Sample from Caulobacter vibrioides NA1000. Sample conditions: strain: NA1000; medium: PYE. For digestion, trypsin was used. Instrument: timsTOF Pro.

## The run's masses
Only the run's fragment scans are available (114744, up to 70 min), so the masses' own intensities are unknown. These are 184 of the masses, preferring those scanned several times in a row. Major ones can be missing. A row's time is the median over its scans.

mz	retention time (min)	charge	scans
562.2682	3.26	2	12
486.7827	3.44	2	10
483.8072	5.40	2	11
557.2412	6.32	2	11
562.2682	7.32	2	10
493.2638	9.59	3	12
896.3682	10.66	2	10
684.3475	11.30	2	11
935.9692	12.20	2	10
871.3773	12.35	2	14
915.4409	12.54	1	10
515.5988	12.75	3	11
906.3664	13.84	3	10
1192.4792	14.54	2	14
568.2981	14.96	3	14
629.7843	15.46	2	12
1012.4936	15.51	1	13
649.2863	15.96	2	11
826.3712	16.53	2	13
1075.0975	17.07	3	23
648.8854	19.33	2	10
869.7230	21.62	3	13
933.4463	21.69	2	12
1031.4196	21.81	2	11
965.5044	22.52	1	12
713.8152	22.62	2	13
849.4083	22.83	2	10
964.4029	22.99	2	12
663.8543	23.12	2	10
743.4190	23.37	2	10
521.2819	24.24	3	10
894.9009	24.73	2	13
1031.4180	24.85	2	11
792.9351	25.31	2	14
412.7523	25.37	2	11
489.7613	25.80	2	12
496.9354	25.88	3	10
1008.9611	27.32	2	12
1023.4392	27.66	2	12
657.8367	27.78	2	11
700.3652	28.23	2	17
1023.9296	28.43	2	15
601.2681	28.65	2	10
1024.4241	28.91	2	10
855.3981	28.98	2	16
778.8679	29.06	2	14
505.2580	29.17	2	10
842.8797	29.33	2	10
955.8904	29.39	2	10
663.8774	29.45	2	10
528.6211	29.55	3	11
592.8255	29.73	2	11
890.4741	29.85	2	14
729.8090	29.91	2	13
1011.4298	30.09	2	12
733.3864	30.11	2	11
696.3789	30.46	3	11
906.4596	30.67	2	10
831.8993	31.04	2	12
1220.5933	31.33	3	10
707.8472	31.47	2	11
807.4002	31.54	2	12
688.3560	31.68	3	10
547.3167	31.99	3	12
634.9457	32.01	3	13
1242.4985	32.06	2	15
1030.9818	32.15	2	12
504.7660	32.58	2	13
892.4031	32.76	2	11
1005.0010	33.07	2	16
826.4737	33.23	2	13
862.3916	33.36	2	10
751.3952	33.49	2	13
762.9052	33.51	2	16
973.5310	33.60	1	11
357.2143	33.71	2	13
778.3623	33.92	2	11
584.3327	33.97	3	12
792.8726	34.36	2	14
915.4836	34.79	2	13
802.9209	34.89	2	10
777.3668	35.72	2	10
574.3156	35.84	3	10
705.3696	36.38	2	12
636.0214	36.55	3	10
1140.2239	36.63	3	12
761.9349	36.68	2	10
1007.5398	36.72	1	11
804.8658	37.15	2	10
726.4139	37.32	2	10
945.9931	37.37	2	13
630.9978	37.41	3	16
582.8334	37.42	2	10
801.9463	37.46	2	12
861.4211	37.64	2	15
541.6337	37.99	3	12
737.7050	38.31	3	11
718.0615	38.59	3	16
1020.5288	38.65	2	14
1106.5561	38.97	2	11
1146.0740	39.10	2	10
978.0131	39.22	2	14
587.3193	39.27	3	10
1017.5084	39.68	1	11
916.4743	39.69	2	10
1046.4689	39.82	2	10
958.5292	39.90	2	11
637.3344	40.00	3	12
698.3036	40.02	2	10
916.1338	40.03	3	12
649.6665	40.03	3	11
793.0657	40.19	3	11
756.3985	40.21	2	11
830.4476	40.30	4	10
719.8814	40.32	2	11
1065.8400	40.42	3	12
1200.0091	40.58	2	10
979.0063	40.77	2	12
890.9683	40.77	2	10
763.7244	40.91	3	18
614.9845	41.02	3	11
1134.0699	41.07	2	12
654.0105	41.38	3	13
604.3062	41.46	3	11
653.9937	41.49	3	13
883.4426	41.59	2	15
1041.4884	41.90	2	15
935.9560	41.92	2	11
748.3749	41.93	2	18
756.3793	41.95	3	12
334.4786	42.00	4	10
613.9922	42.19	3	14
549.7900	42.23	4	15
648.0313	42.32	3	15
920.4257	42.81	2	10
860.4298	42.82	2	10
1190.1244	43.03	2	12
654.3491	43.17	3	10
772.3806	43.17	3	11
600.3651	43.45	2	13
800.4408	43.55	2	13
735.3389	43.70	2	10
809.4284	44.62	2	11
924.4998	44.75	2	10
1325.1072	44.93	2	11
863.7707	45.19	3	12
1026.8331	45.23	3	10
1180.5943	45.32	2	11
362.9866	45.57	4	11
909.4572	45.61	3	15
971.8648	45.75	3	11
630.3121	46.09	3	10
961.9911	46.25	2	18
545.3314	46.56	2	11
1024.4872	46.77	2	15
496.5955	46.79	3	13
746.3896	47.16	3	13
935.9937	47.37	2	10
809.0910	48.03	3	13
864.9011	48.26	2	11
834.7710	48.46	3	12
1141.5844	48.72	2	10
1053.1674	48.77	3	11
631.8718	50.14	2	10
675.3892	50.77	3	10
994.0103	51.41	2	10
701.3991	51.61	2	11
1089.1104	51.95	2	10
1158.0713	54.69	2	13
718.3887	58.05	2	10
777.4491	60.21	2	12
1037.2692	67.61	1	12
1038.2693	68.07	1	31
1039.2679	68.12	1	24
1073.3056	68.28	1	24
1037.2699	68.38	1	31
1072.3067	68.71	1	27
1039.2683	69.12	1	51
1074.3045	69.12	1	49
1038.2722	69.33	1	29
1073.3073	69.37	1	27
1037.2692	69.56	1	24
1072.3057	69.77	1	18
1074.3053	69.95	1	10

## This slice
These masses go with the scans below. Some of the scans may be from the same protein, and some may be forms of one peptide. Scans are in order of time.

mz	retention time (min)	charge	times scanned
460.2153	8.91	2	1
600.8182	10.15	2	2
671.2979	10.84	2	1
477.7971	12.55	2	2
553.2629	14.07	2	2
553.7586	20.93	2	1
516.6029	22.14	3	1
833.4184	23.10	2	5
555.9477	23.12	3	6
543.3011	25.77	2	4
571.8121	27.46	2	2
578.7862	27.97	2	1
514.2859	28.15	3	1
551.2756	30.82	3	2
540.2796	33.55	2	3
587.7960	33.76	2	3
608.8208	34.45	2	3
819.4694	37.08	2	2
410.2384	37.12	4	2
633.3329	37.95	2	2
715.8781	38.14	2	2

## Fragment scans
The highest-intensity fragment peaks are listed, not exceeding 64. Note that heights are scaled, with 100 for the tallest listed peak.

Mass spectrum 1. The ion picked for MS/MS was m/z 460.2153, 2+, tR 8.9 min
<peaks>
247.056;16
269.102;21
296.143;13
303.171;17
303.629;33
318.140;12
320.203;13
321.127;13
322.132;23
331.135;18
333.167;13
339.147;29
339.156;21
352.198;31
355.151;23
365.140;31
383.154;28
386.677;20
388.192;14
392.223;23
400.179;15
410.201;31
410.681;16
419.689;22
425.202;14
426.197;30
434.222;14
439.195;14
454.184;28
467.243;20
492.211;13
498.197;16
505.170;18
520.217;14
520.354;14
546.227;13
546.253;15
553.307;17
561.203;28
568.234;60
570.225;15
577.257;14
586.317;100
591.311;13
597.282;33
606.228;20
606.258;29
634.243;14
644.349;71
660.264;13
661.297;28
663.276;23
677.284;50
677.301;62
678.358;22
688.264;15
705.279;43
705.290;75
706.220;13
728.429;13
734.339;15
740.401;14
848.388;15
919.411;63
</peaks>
Ions assigned: y3 at 352.198; b5 at 454.184; b6 at 568.234; y5 at 597.282; b7-NH3 at 688.264; b7 at 705.290; y6 at 734.339; y8 at 848.388
Best candidate: AGGHMNHPV 99%
From: Xaa-Pro dipeptidyl-peptidase-like domain-containing protein (CC_1867, Q9A759)

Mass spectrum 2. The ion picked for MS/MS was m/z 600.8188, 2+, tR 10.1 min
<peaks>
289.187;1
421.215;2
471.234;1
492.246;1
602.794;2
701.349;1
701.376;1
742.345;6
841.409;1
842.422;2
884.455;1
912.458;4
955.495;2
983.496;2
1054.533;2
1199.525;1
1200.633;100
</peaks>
Ions assigned: y3 at 289.187; b8²⁺ at 421.215; b4 at 471.234; b10²⁺ at 492.246; b7 at 742.345; b8 at 841.409; b9 at 912.458; y10-H2O at 955.495; b10 at 983.496; b11 at 1054.533; p at 1200.633
Best candidate: ARQDEAAVAAAK 99%
From: HTH luxR-type domain-containing protein (CCNA_03016, A0A0H3CC44)

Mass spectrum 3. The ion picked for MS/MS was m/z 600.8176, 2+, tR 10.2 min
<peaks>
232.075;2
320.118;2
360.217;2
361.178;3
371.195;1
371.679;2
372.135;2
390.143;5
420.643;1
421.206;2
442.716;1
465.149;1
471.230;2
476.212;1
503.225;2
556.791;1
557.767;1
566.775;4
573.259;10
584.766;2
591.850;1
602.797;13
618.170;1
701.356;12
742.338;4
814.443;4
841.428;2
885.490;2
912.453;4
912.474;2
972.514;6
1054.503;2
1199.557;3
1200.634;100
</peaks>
The same precursor as scan 2 and at about the same time. Recurring here: that scan's b4, b7, b8, b8²⁺ and b9.
Ions assigned: y4 at 360.217; b7²⁺ at 371.679; b8²⁺ at 421.206; b4 at 471.230; y11-NH3²⁺ at 556.791; b7 at 742.338; b8 at 841.428; b9 at 912.453; p at 1200.634
Best candidate: ARQDEAAVAAAK 90%
From: HTH luxR-type domain-containing protein (CCNA_03016, A0A0H3CC44)

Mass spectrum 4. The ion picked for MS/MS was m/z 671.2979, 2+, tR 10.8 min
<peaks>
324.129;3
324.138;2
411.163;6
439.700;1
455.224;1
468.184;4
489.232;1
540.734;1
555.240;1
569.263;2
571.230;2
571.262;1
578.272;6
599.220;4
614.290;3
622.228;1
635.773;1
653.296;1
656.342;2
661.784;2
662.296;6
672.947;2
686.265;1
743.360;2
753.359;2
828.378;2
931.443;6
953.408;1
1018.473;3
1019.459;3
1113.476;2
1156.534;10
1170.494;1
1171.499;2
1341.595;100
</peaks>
Ions assigned: b3 at 324.129; b4 at 411.163; b5 at 468.184; y12-H2O²⁺ at 569.263; a6 at 571.230; y12²⁺ at 578.272; b6 at 599.220; y7 at 656.342; p-H2O²⁺ at 662.296; b7 at 686.265; y10 at 931.443; y11 at 1018.473; p at 1341.595
Best candidate: DAHSGMSGPNAAAR 90%
From: L-lactate dehydrogenase (lldD, B8H3Q5)

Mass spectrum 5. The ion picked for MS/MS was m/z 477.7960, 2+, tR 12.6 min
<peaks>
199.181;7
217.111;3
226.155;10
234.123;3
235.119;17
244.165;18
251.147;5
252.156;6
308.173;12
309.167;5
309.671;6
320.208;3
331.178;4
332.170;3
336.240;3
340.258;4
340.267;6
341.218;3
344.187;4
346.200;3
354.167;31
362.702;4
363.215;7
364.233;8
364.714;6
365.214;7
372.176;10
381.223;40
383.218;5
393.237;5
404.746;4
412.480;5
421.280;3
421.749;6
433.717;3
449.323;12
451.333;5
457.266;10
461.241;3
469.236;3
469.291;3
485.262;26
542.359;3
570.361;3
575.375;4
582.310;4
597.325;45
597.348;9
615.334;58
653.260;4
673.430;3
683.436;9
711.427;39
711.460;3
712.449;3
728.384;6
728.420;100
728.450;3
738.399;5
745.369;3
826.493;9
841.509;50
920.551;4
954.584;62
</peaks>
Ions assigned: a2 at 199.181; y2-H2O at 226.155; int HP at 235.119; y2 at 244.165; y5²⁺ at 308.173; int PHP at 332.170; b3 at 340.258; y3-H2O at 363.215; int ILH at 364.233; y6²⁺ at 364.714; int HPH at 372.176; y3 at 381.223; b7²⁺ at 404.746; p-NH3²⁺ at 469.291; int LHPH at 485.262; y5 at 615.334; a6 at 683.436; b6 at 711.427; y6 at 728.420; y7 at 841.509; p at 954.584
Best candidate: LILHPHPK 99%
From: Xaa-Pro dipeptidyl-peptidase-like domain-containing protein (CC_1867, Q9A759)

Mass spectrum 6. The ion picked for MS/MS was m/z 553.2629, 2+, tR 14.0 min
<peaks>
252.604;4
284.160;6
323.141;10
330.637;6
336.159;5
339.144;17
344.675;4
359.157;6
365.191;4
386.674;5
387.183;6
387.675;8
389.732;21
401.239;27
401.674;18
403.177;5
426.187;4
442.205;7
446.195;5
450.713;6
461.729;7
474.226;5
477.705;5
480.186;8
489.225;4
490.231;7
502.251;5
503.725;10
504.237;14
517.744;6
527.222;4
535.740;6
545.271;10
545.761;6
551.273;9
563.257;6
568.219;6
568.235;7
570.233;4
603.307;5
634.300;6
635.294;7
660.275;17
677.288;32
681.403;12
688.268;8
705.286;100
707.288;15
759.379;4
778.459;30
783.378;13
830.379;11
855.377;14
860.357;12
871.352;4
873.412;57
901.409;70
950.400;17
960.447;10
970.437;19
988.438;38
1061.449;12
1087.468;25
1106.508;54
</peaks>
Against scan 1, this peptide measures about 186.10 Da heavier. Shared peaks include that scan's b6 and b7. Shifted by that mass: scan 1's y5 to 783.378 (y7 here).
Ions assigned: int PVS at 284.160; b4 at 323.141; y4 at 401.239; b8²⁺ at 401.674; b9-H2O²⁺ at 442.205; y9²⁺ at 489.225; y10²⁺ at 517.744; b6 at 568.235; a7 at 677.288; b7-NH3 at 688.268; b7 at 705.286; y7 at 783.378; a9 at 873.412; b9 at 901.409; a10 at 960.447; b10-H2O at 970.437; b10 at 988.438
Best candidate: AGGHMNHPVSV 99%
From: Xaa-Pro dipeptidyl-peptidase-like domain-containing protein (CC_1867, Q9A759)

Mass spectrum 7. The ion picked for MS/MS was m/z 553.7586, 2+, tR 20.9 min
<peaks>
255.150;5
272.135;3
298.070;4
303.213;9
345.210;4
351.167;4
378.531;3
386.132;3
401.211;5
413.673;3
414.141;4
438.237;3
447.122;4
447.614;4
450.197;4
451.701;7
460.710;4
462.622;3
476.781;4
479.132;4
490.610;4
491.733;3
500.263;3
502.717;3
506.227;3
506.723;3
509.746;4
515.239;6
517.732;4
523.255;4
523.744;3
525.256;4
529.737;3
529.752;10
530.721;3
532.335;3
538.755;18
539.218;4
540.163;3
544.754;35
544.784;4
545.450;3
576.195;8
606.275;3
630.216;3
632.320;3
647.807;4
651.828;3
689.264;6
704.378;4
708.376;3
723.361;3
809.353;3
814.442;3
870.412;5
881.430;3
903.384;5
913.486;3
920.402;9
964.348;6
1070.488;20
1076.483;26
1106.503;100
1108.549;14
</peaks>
Ions assigned: none made
Best candidate: no confident match

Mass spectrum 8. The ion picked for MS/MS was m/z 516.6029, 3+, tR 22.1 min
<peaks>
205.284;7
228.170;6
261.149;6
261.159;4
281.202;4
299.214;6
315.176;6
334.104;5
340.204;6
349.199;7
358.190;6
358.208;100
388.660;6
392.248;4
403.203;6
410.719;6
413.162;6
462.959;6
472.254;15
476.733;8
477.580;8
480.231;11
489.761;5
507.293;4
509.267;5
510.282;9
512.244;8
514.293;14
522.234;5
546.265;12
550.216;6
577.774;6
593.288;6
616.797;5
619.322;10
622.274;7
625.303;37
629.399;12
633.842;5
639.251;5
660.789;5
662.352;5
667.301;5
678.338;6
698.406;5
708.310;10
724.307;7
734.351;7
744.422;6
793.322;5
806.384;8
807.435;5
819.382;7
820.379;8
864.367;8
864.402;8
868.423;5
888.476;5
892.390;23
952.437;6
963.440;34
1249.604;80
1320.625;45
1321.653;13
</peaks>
Ions assigned: b2 at 228.170; y3 at 261.159; b3-H2O at 281.202; y4 at 358.208; int PEAD at 413.162; y9²⁺ at 476.733; int HWGV at 480.231; b5-H2O at 507.293; y10²⁺ at 512.244; y6 at 514.293; b10²⁺ at 546.265; y12-NH3²⁺ at 616.797; y12²⁺ at 625.303; y12 at 1249.604; y13 at 1320.625
Best candidate: VKAPEADHWGVPGGK 99%
From: Phosphohydrolase, MutT/nudix family (CCNA_01623, A0A0H3C727)

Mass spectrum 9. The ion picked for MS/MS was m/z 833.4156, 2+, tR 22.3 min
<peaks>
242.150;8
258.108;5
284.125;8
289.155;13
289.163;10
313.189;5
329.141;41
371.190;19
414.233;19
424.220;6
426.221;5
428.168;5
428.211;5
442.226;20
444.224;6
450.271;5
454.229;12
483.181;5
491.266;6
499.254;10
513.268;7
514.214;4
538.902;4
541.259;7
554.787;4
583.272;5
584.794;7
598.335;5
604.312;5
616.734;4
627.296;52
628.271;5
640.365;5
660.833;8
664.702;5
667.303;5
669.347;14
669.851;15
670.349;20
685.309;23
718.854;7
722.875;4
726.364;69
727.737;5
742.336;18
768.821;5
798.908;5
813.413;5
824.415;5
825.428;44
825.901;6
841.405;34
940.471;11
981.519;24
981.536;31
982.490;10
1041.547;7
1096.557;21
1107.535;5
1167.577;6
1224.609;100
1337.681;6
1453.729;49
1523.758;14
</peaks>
Ions assigned: int IGA at 242.150; int AAD at 258.108; y3 at 289.163; b4 at 329.141; int AADI at 371.190; a5 at 414.233; b5-H2O at 424.220; y4 at 426.221; b5 at 442.226; y10²⁺ at 491.266; b6 at 499.254; y6 at 627.296; y14-NH3²⁺ at 660.833; b8-H2O at 667.303; y14²⁺ at 669.347; y14²⁺ iso1 at 669.851; y14²⁺ iso2 at 670.349; b8 at 685.309; y7 at 726.364; b9 at 742.336; a10 at 813.413; p-H2O²⁺ at 824.415; y8 at 825.428; b10 at 841.405; b11 at 940.471; y10 at 981.519; y11 at 1096.557; y12 at 1167.577; y13 at 1224.609; y14 at 1337.681; y16 at 1523.758
Best candidate: AAADIGADGVVVSNHGGR 99%
From: L-lactate dehydrogenase (lldD, B8H3Q5)

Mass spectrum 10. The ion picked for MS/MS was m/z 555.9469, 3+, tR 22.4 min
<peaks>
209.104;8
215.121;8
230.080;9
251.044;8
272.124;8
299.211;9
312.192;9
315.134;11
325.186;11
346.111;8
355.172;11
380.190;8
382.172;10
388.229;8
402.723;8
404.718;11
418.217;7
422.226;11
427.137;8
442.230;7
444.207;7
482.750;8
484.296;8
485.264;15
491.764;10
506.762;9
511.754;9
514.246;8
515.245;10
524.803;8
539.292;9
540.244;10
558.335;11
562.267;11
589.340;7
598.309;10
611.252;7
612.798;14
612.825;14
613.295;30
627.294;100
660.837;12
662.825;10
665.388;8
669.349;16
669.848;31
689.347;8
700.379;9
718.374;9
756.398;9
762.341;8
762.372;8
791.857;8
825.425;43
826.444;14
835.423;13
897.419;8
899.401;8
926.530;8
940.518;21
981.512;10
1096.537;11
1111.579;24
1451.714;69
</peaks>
Same neutral mass as scan 9, in a different charge state and at about the same time. The peaks in common include that scan's b5, y6, y8, y10, y11 and y14²⁺.
Ions assigned: int DGV at 272.124; y7-NH3²⁺ at 355.172; b5 at 442.230; y10-NH3²⁺ at 482.750; y13²⁺ at 612.798; y6 at 627.294; y14-NH3²⁺ at 660.837; y14²⁺ at 669.349; b15²⁺ at 689.347; y16²⁺ at 762.372; y8 at 825.425; y10 at 981.512; y11 at 1096.537
Best candidate: AAADIGADGVVVSNHGGR 90%
From: L-lactate dehydrogenase (lldD, B8H3Q5)

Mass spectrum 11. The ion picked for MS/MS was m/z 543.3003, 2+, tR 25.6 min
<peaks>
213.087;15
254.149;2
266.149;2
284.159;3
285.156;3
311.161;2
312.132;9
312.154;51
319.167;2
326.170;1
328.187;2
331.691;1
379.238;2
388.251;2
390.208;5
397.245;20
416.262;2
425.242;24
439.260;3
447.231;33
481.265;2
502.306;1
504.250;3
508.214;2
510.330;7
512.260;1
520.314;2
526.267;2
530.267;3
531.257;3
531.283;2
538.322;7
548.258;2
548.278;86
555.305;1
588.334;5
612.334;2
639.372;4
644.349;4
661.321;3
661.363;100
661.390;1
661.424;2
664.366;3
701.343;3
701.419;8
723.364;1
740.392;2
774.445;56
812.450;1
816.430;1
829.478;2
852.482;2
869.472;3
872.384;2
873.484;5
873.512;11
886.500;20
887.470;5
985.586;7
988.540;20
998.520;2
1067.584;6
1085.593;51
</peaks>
Ions assigned: b2 at 213.087; a3 at 284.159; b3 at 312.154; y3 at 319.167; int DVI at 328.187; y4 at 390.208; a4 at 397.245; b4 at 425.242; y5 at 447.231; a5 at 510.330; b5-H2O at 520.314; y6-H2O at 530.267; y6-NH3 at 531.257; b5 at 538.322; y6 at 548.278; b6 at 639.372; y7 at 661.363; y8 at 774.445; y9 at 873.512; y10 at 988.540; p at 1085.593
Best candidate: PDVILTGASGR 99%
From: Xaa-Pro dipeptidyl-peptidase-like domain-containing protein (CC_1867, Q9A759)
Probable co-eluting peptide: TVGQLEALQK/2 at m/z 543.81, with y5 at 588.334; y6 at 701.419; b8 at 812.450; y7 at 829.478; y8 at 886.500

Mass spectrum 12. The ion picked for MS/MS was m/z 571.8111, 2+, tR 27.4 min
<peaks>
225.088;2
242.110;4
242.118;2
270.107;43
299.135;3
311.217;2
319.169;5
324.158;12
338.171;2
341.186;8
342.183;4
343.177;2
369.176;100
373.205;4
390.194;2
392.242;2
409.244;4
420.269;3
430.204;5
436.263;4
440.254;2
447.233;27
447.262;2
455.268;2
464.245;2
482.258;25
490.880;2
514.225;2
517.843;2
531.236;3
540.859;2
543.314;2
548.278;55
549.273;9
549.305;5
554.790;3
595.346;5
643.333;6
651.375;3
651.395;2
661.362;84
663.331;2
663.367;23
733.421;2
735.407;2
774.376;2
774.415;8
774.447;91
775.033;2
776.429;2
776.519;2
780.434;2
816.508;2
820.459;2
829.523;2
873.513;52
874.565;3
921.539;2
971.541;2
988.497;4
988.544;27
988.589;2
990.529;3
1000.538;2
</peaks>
Relative to scan 11, the neutral mass is about 57.02 Da heavier. The peaks in common include that scan's y3, y5, y6, y7, y8, y9 and y10. Moved by the same mass: that scan's b2 to 270.107, b3 to 369.176, b4 to 482.258, b5 to 595.346.
Ions assigned: a2 at 242.110; b2 at 270.107; y3 at 319.169; a3 at 341.186; b3 at 369.176; y5-NH3 at 430.204; y5 at 447.233; b4-H2O at 464.245; b4 at 482.258; y6 at 548.278; b5 at 595.346; y7 at 661.362; b7-H2O at 735.407; y8 at 774.447; y9 at 873.513; y10 at 988.544
Best candidate: [+57.0215]-PDVILTGASGR 85%; none of these 15%
From: Xaa-Pro dipeptidyl-peptidase-like domain-containing protein (CC_1867, Q9A759)

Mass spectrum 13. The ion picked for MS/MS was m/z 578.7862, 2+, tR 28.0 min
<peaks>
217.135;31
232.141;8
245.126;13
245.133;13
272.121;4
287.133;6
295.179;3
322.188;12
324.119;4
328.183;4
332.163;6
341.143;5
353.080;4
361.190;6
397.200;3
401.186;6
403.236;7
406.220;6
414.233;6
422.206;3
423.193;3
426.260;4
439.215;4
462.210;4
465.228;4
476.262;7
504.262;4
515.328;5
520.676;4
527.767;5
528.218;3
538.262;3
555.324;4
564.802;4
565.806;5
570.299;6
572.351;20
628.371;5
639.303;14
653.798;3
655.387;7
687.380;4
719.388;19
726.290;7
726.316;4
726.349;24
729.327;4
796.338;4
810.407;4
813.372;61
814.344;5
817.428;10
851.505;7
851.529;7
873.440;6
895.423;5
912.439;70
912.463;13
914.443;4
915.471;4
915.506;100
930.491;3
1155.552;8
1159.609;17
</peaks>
Ions assigned: a2 at 217.135; b2 at 245.133; y2 at 322.188; y9-H2O²⁺ at 504.262; y4 at 538.262; y5 at 639.303; y6 at 726.349; y7-NH3 at 796.338; y7 at 813.372; y8-NH3 at 895.423; y8 at 912.439
Best candidate: MIVSSTTDFR 99%
From: L-lactate dehydrogenase (lldD, B8H3Q5)

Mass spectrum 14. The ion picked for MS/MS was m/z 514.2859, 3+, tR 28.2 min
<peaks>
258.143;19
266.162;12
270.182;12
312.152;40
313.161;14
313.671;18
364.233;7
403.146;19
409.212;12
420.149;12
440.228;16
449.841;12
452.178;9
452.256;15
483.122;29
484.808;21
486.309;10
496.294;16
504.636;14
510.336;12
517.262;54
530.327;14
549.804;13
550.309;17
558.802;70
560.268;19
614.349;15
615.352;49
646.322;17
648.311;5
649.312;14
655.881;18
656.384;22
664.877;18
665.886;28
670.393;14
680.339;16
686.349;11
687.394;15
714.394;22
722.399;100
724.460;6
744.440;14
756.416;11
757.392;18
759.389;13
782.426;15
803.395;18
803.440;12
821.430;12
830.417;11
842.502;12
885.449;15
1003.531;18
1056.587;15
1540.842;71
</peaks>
Ions assigned: b3 at 312.152; y11-H2O²⁺ at 549.804; y11-H2O²⁺ iso1 at 550.309; y11²⁺ at 558.802; y12²⁺ at 615.352; y13-H2O²⁺ at 655.881; y13-NH3²⁺ at 656.384; y13²⁺ at 664.877; y6 at 687.394; y14²⁺ at 722.399; y7-H2O at 756.416; y7-NH3 at 757.392; y9-NH3 at 885.449; y10 at 1003.531; p at 1540.842
Best candidate: PDVILTGASGRIEGR 90%
From: Xaa-Pro dipeptidyl-peptidase-like domain-containing protein (CC_1867, Q9A759)

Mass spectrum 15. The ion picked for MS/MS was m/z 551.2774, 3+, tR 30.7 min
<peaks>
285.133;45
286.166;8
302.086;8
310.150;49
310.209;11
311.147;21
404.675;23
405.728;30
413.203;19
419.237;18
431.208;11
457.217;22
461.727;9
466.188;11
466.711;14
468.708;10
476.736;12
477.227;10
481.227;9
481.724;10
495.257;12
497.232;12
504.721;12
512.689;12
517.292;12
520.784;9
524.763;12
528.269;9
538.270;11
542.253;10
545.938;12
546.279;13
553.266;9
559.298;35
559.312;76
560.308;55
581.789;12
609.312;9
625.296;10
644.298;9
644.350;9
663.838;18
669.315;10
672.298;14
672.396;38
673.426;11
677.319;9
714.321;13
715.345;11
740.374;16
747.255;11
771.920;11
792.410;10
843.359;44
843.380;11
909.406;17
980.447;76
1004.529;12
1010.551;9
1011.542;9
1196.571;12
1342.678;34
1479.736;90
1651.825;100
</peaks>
Ions assigned: b3 at 310.150; int PSVE at 413.203; b4 at 457.217; b8-H2O²⁺ at 481.724; b9-H2O²⁺ at 538.270; int HFWA at 542.253; y5 at 559.312; b5-H2O at 625.296; y6 at 672.396; y12²⁺ at 740.374; y7-NH3 at 792.410; b7 at 843.380; b8 at 980.447; y11 at 1342.678; y12 at 1479.736; p at 1651.825
Best candidate: ATHFWAEHLPSVEK 90%
From: Xaa-Pro dipeptidyl-peptidase-like domain-containing protein (CC_1867, Q9A759)

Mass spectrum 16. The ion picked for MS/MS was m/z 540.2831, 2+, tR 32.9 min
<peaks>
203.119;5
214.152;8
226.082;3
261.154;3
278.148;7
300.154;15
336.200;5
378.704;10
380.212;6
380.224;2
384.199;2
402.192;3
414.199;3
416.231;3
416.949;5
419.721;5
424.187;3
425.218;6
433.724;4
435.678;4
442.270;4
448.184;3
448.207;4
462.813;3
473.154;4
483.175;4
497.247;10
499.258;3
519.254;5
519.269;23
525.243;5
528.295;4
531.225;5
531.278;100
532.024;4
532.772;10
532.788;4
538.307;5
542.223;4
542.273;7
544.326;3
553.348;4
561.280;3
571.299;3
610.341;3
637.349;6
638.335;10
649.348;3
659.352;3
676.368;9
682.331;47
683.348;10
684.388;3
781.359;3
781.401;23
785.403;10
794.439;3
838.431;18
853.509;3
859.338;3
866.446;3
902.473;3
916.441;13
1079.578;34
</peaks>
Ions assigned: a2 at 214.152; y2 at 278.148; y6²⁺ at 419.721; y3 at 425.218; b4-NH3 at 525.243; p-H2O²⁺ at 531.278; y4 at 538.307; b4 at 542.273; int YHLF at 561.280; b5-H2O at 637.349; b5-NH3 at 638.335; b6-NH3 at 785.403; y6 at 838.431; b7-NH3 at 916.441; p at 1079.578
Best candidate: QLYHLFMK 90%
From: Xaa-Pro dipeptidyl-peptidase-like domain-containing protein (CC_1867, Q9A759)

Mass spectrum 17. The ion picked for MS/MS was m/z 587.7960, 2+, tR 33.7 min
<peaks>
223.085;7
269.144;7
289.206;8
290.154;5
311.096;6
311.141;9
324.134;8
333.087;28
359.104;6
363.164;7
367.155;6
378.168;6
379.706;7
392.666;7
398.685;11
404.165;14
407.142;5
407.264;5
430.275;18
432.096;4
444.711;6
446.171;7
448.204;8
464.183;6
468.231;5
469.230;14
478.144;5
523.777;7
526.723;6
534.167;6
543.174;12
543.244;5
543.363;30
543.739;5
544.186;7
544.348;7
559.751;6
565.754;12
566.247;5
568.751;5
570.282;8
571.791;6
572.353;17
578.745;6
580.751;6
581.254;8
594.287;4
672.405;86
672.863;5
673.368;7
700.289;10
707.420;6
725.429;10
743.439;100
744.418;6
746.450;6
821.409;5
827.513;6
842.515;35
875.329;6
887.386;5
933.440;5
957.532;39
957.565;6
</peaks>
Ions assigned: b3 at 333.087; y4 at 430.275; int C[+57.0215]DVA at 446.171; y5 at 543.363; y6 at 672.405; y7-H2O at 725.429; y7 at 743.439; y8 at 842.515; b9 at 887.386; y9 at 957.532
Best candidate: GC[+57.0215]DVAEIAALR 99%
From: HTH luxR-type domain-containing protein (CCNA_03016, A0A0H3CC44)

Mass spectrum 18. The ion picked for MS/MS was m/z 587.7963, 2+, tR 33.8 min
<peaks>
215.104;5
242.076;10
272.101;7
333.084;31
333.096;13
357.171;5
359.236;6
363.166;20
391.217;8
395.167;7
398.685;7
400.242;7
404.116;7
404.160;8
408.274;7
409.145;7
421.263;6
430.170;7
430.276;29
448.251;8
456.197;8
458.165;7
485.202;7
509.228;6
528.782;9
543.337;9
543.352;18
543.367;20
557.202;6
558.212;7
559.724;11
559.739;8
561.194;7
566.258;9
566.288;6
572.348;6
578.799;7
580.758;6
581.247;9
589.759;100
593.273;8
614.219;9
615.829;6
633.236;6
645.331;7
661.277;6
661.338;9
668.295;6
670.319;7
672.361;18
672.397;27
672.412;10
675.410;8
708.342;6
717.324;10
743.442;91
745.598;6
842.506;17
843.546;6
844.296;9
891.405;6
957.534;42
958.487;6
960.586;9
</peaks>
Same precursor as scan 17 and at about the same time. The peaks in common include that scan's b3, y4, y5, y6, y7, y8 and y9.
Ions assigned: b3 at 333.084; y3 at 359.236; y4 at 430.276; y5 at 543.367; p-H2O²⁺ at 578.799; b6-H2O at 614.219; y6 at 672.397; y7 at 743.442; y8 at 842.506; y9 at 957.534
Best candidate: GC[+57.0215]DVAEIAALR 99%
From: HTH luxR-type domain-containing protein (CCNA_03016, A0A0H3CC44)

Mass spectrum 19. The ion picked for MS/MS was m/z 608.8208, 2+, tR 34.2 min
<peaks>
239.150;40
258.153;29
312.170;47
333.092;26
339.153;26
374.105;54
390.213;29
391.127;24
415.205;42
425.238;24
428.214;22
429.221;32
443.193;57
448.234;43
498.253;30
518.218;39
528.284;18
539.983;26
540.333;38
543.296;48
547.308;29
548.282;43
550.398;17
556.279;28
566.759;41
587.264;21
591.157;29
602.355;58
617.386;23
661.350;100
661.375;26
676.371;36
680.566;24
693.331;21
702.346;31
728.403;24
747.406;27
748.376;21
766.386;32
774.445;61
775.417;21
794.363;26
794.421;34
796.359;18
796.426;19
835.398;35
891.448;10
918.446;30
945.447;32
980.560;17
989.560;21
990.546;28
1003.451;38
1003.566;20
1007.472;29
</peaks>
Against scan 12, this peptide measures about 74.02 Da heavier. The peaks in common include scan 12's y6, y7 and y8. Shifted by that mass: scan 12's b3 to 443.193 (b4 here), b4 to 556.279 (b5 here).
Ions assigned: y4 at 390.213; y5-H2O at 429.221; b4 at 443.193; a5 at 528.284; y11²⁺ at 543.296; y6 at 548.282; b5 at 556.279; y7 at 661.375; y8 at 774.445
Best candidate: MPDVILTGASGR 90%
From: Xaa-Pro dipeptidyl-peptidase-like domain-containing protein (CC_1867, Q9A759)

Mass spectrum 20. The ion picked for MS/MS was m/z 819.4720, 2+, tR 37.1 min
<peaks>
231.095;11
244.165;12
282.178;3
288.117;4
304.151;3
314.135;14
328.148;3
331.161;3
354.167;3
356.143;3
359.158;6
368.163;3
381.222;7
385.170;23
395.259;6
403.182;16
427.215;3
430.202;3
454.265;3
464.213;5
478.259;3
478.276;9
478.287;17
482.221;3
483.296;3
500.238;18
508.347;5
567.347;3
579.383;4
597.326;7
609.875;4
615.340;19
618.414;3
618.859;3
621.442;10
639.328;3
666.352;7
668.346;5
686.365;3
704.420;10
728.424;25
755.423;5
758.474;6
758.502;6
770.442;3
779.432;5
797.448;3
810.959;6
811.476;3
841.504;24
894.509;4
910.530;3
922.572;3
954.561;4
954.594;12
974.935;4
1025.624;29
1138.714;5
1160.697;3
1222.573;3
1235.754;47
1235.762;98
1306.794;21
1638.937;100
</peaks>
Compared with scan 5, this peptide measures about 683.35 Da heavier. Shared peaks include that scan's y2, y3, y5, y6 and y7.
Ions assigned: b2 at 231.095; y2 at 244.165; a3 at 304.151; b3-H2O at 314.135; y3 at 381.222; b4-H2O at 385.170; b4 at 403.182; y4 at 478.276; b5-H2O at 482.221; b5 at 500.238; int PIALI at 508.347; y11-NH3²⁺ at 609.875; y5 at 615.340; b7-H2O at 666.352; y13²⁺ at 704.420; y6 at 728.424; b8-H2O at 779.432; b8 at 797.448; p-NH3²⁺ at 810.959; y7 at 841.504; b9 at 910.530; y8 at 954.594; y9 at 1025.624; y10 at 1138.714; y11 at 1235.762; y12 at 1306.794
Best candidate: TETAPIALILHPHPK 99%
From: Xaa-Pro dipeptidyl-peptidase-like domain-containing protein (CC_1867, Q9A759)

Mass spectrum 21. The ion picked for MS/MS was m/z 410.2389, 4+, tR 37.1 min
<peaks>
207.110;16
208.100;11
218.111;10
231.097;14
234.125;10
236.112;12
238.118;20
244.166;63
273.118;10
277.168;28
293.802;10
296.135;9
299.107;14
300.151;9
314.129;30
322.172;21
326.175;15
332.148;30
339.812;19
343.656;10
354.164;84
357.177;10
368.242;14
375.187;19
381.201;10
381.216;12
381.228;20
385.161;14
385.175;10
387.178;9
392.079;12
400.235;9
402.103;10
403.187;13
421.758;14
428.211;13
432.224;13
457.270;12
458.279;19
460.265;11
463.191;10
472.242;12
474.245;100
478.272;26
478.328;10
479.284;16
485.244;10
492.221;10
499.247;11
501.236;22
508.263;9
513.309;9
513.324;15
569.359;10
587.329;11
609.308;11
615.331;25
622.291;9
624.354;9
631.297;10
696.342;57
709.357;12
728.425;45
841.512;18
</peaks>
The same neutral mass as scan 20, at another charge and at about the same time. Shared peaks include scan 20's b2, b4, y2, y3, y4, y5, y6 and y7.
Ions assigned: b2 at 231.097; y2 at 244.166; b3-H2O at 314.129; b3 at 332.148; a4 at 375.187; y3 at 381.228; b4-H2O at 385.175; b4 at 403.187; y4-H2O at 460.265; y4 at 478.272; y9²⁺ at 513.309; y5 at 615.331; y6 at 728.425; y7 at 841.512
Best candidate: TETAPIALILHPHPK 99%
From: Xaa-Pro dipeptidyl-peptidase-like domain-containing protein (CC_1867, Q9A759)

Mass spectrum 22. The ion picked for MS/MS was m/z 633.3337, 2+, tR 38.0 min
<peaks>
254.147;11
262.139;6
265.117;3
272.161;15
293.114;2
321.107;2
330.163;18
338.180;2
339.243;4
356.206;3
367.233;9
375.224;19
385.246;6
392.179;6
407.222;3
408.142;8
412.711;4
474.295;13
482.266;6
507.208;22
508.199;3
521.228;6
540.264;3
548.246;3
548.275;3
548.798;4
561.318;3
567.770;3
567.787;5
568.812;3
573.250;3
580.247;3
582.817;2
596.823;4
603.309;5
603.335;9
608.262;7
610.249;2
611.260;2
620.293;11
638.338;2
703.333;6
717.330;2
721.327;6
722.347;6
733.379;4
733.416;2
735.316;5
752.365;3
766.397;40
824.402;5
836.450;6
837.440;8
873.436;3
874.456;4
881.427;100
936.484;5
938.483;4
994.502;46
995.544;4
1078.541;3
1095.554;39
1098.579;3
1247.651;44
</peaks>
Ions assigned: b3-H2O at 254.147; y2 at 262.139; int YE-CO at 265.117; b3 at 272.161; int YE at 293.114; b4-H2O at 367.233; y3 at 375.224; b4 at 385.246; int IDY at 392.179; int DYE at 408.142; y4 at 474.295; b5-H2O at 482.266; int DYEV at 507.208; int IDYE at 521.228; y9²⁺ at 548.275; y5 at 603.335; y6 at 766.397; b8-H2O at 873.436; y7 at 881.427; y8 at 994.502; y9-NH3 at 1078.541; y9 at 1095.554
Best candidate: GITIDYEVIDK 99%
From: Xaa-Pro dipeptidyl-peptidase-like domain-containing protein (CC_1867, Q9A759)

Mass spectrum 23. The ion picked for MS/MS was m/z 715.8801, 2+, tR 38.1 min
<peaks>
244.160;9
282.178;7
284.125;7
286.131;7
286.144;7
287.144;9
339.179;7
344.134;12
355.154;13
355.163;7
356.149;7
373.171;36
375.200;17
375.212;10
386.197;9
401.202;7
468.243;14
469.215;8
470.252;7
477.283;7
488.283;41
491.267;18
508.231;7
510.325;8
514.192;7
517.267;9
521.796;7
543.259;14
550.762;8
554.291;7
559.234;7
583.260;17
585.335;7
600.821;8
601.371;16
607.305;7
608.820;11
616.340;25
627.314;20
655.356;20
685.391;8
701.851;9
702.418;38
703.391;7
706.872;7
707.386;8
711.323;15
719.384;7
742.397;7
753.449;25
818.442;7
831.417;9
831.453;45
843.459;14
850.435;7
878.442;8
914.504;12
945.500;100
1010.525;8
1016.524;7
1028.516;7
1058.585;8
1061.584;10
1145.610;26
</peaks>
Ions assigned: b3 at 286.144; b4-H2O at 355.163; b4 at 373.171; y3 at 375.200; b5-H2O at 468.243; y4 at 488.283; y5 at 601.371; y11²⁺ at 608.820; y6-NH3 at 685.391; y6 at 702.418; p-H2O²⁺ at 706.872; b7-H2O at 711.323; y7 at 831.453; y8 at 945.500; y9 at 1058.585; y10 at 1145.610
Best candidate: DVASINETILAER 99%
From: L-lactate dehydrogenase (lldD, B8H3Q5)

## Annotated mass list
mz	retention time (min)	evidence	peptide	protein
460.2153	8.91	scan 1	AGGHMNHPV	Xaa-Pro dipeptidyl-peptidase-like domain-containing protein (Q9A759)
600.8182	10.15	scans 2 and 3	ARQDEAAVAAAK	HTH luxR-type domain-containing protein (A0A0H3CC44)
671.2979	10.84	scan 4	DAHSGMSGPNAAAR	lldD
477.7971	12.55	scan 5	LILHPHPK	Xaa-Pro dipeptidyl-peptidase-like domain-containing protein (Q9A759)
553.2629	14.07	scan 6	AGGHMNHPVSV	Xaa-Pro dipeptidyl-peptidase-like domain-containing protein (Q9A759)
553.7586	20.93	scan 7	no label	-
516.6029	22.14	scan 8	VKAPEADHWGVPGGK	Phosphohydrolase, MutT/nudix family (A0A0H3C727)
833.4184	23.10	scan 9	AAADIGADGVVVSNHGGR	lldD
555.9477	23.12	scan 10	AAADIGADGVVVSNHGGR	lldD
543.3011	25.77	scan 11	PDVILTGASGR	Xaa-Pro dipeptidyl-peptidase-like domain-containing protein (Q9A759)
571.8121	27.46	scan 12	[+57.0215]-PDVILTGASGR	Xaa-Pro dipeptidyl-peptidase-like domain-containing protein (Q9A759)
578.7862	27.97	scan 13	MIVSSTTDFR	lldD
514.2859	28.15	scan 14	PDVILTGASGRIEGR	Xaa-Pro dipeptidyl-peptidase-like domain-containing protein (Q9A759)
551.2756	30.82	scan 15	ATHFWAEHLPSVEK	Xaa-Pro dipeptidyl-peptidase-like domain-containing protein (Q9A759)
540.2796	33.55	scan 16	QLYHLFMK	Xaa-Pro dipeptidyl-peptidase-like domain-containing protein (Q9A759)
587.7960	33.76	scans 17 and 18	GC[+57.0215]DVAEIAALR	HTH luxR-type domain-containing protein (A0A0H3CC44)
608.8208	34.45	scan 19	MPDVILTGASGR	Xaa-Pro dipeptidyl-peptidase-like domain-containing protein (Q9A759)
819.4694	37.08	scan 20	TETAPIALILHPHPK	Xaa-Pro dipeptidyl-peptidase-like domain-containing protein (Q9A759)
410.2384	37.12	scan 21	TETAPIALILHPHPK	Xaa-Pro dipeptidyl-peptidase-like domain-containing protein (Q9A759)
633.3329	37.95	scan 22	GITIDYEVIDK	Xaa-Pro dipeptidyl-peptidase-like domain-containing protein (Q9A759)
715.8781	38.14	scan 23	DVASINETILAER	lldD

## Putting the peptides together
- Scans 1, 5, 6, 11, 12, 14, 15, 16, 19, 20, 21 and 22: 10 peptides of Xaa-Pro dipeptidyl-peptidase-like domain-containing protein (CC_1867, Q9A759). These scans cover residues 66-81, 87-120 and 242-266 of its 281 residues.
- Scans 2, 3, 17 and 18: 2 peptides of HTH luxR-type domain-containing protein (CCNA_03016, A0A0H3CC44). These scans cover residues 74-85 and 115-125 of its 165 residues.
- Scans 4, 9, 10, 13 and 23: 4 peptides of L-lactate dehydrogenase (lldD, B8H3Q5). These scans cover residues 1-10, 167-180, 261-278 and 366-378 of its 383 residues.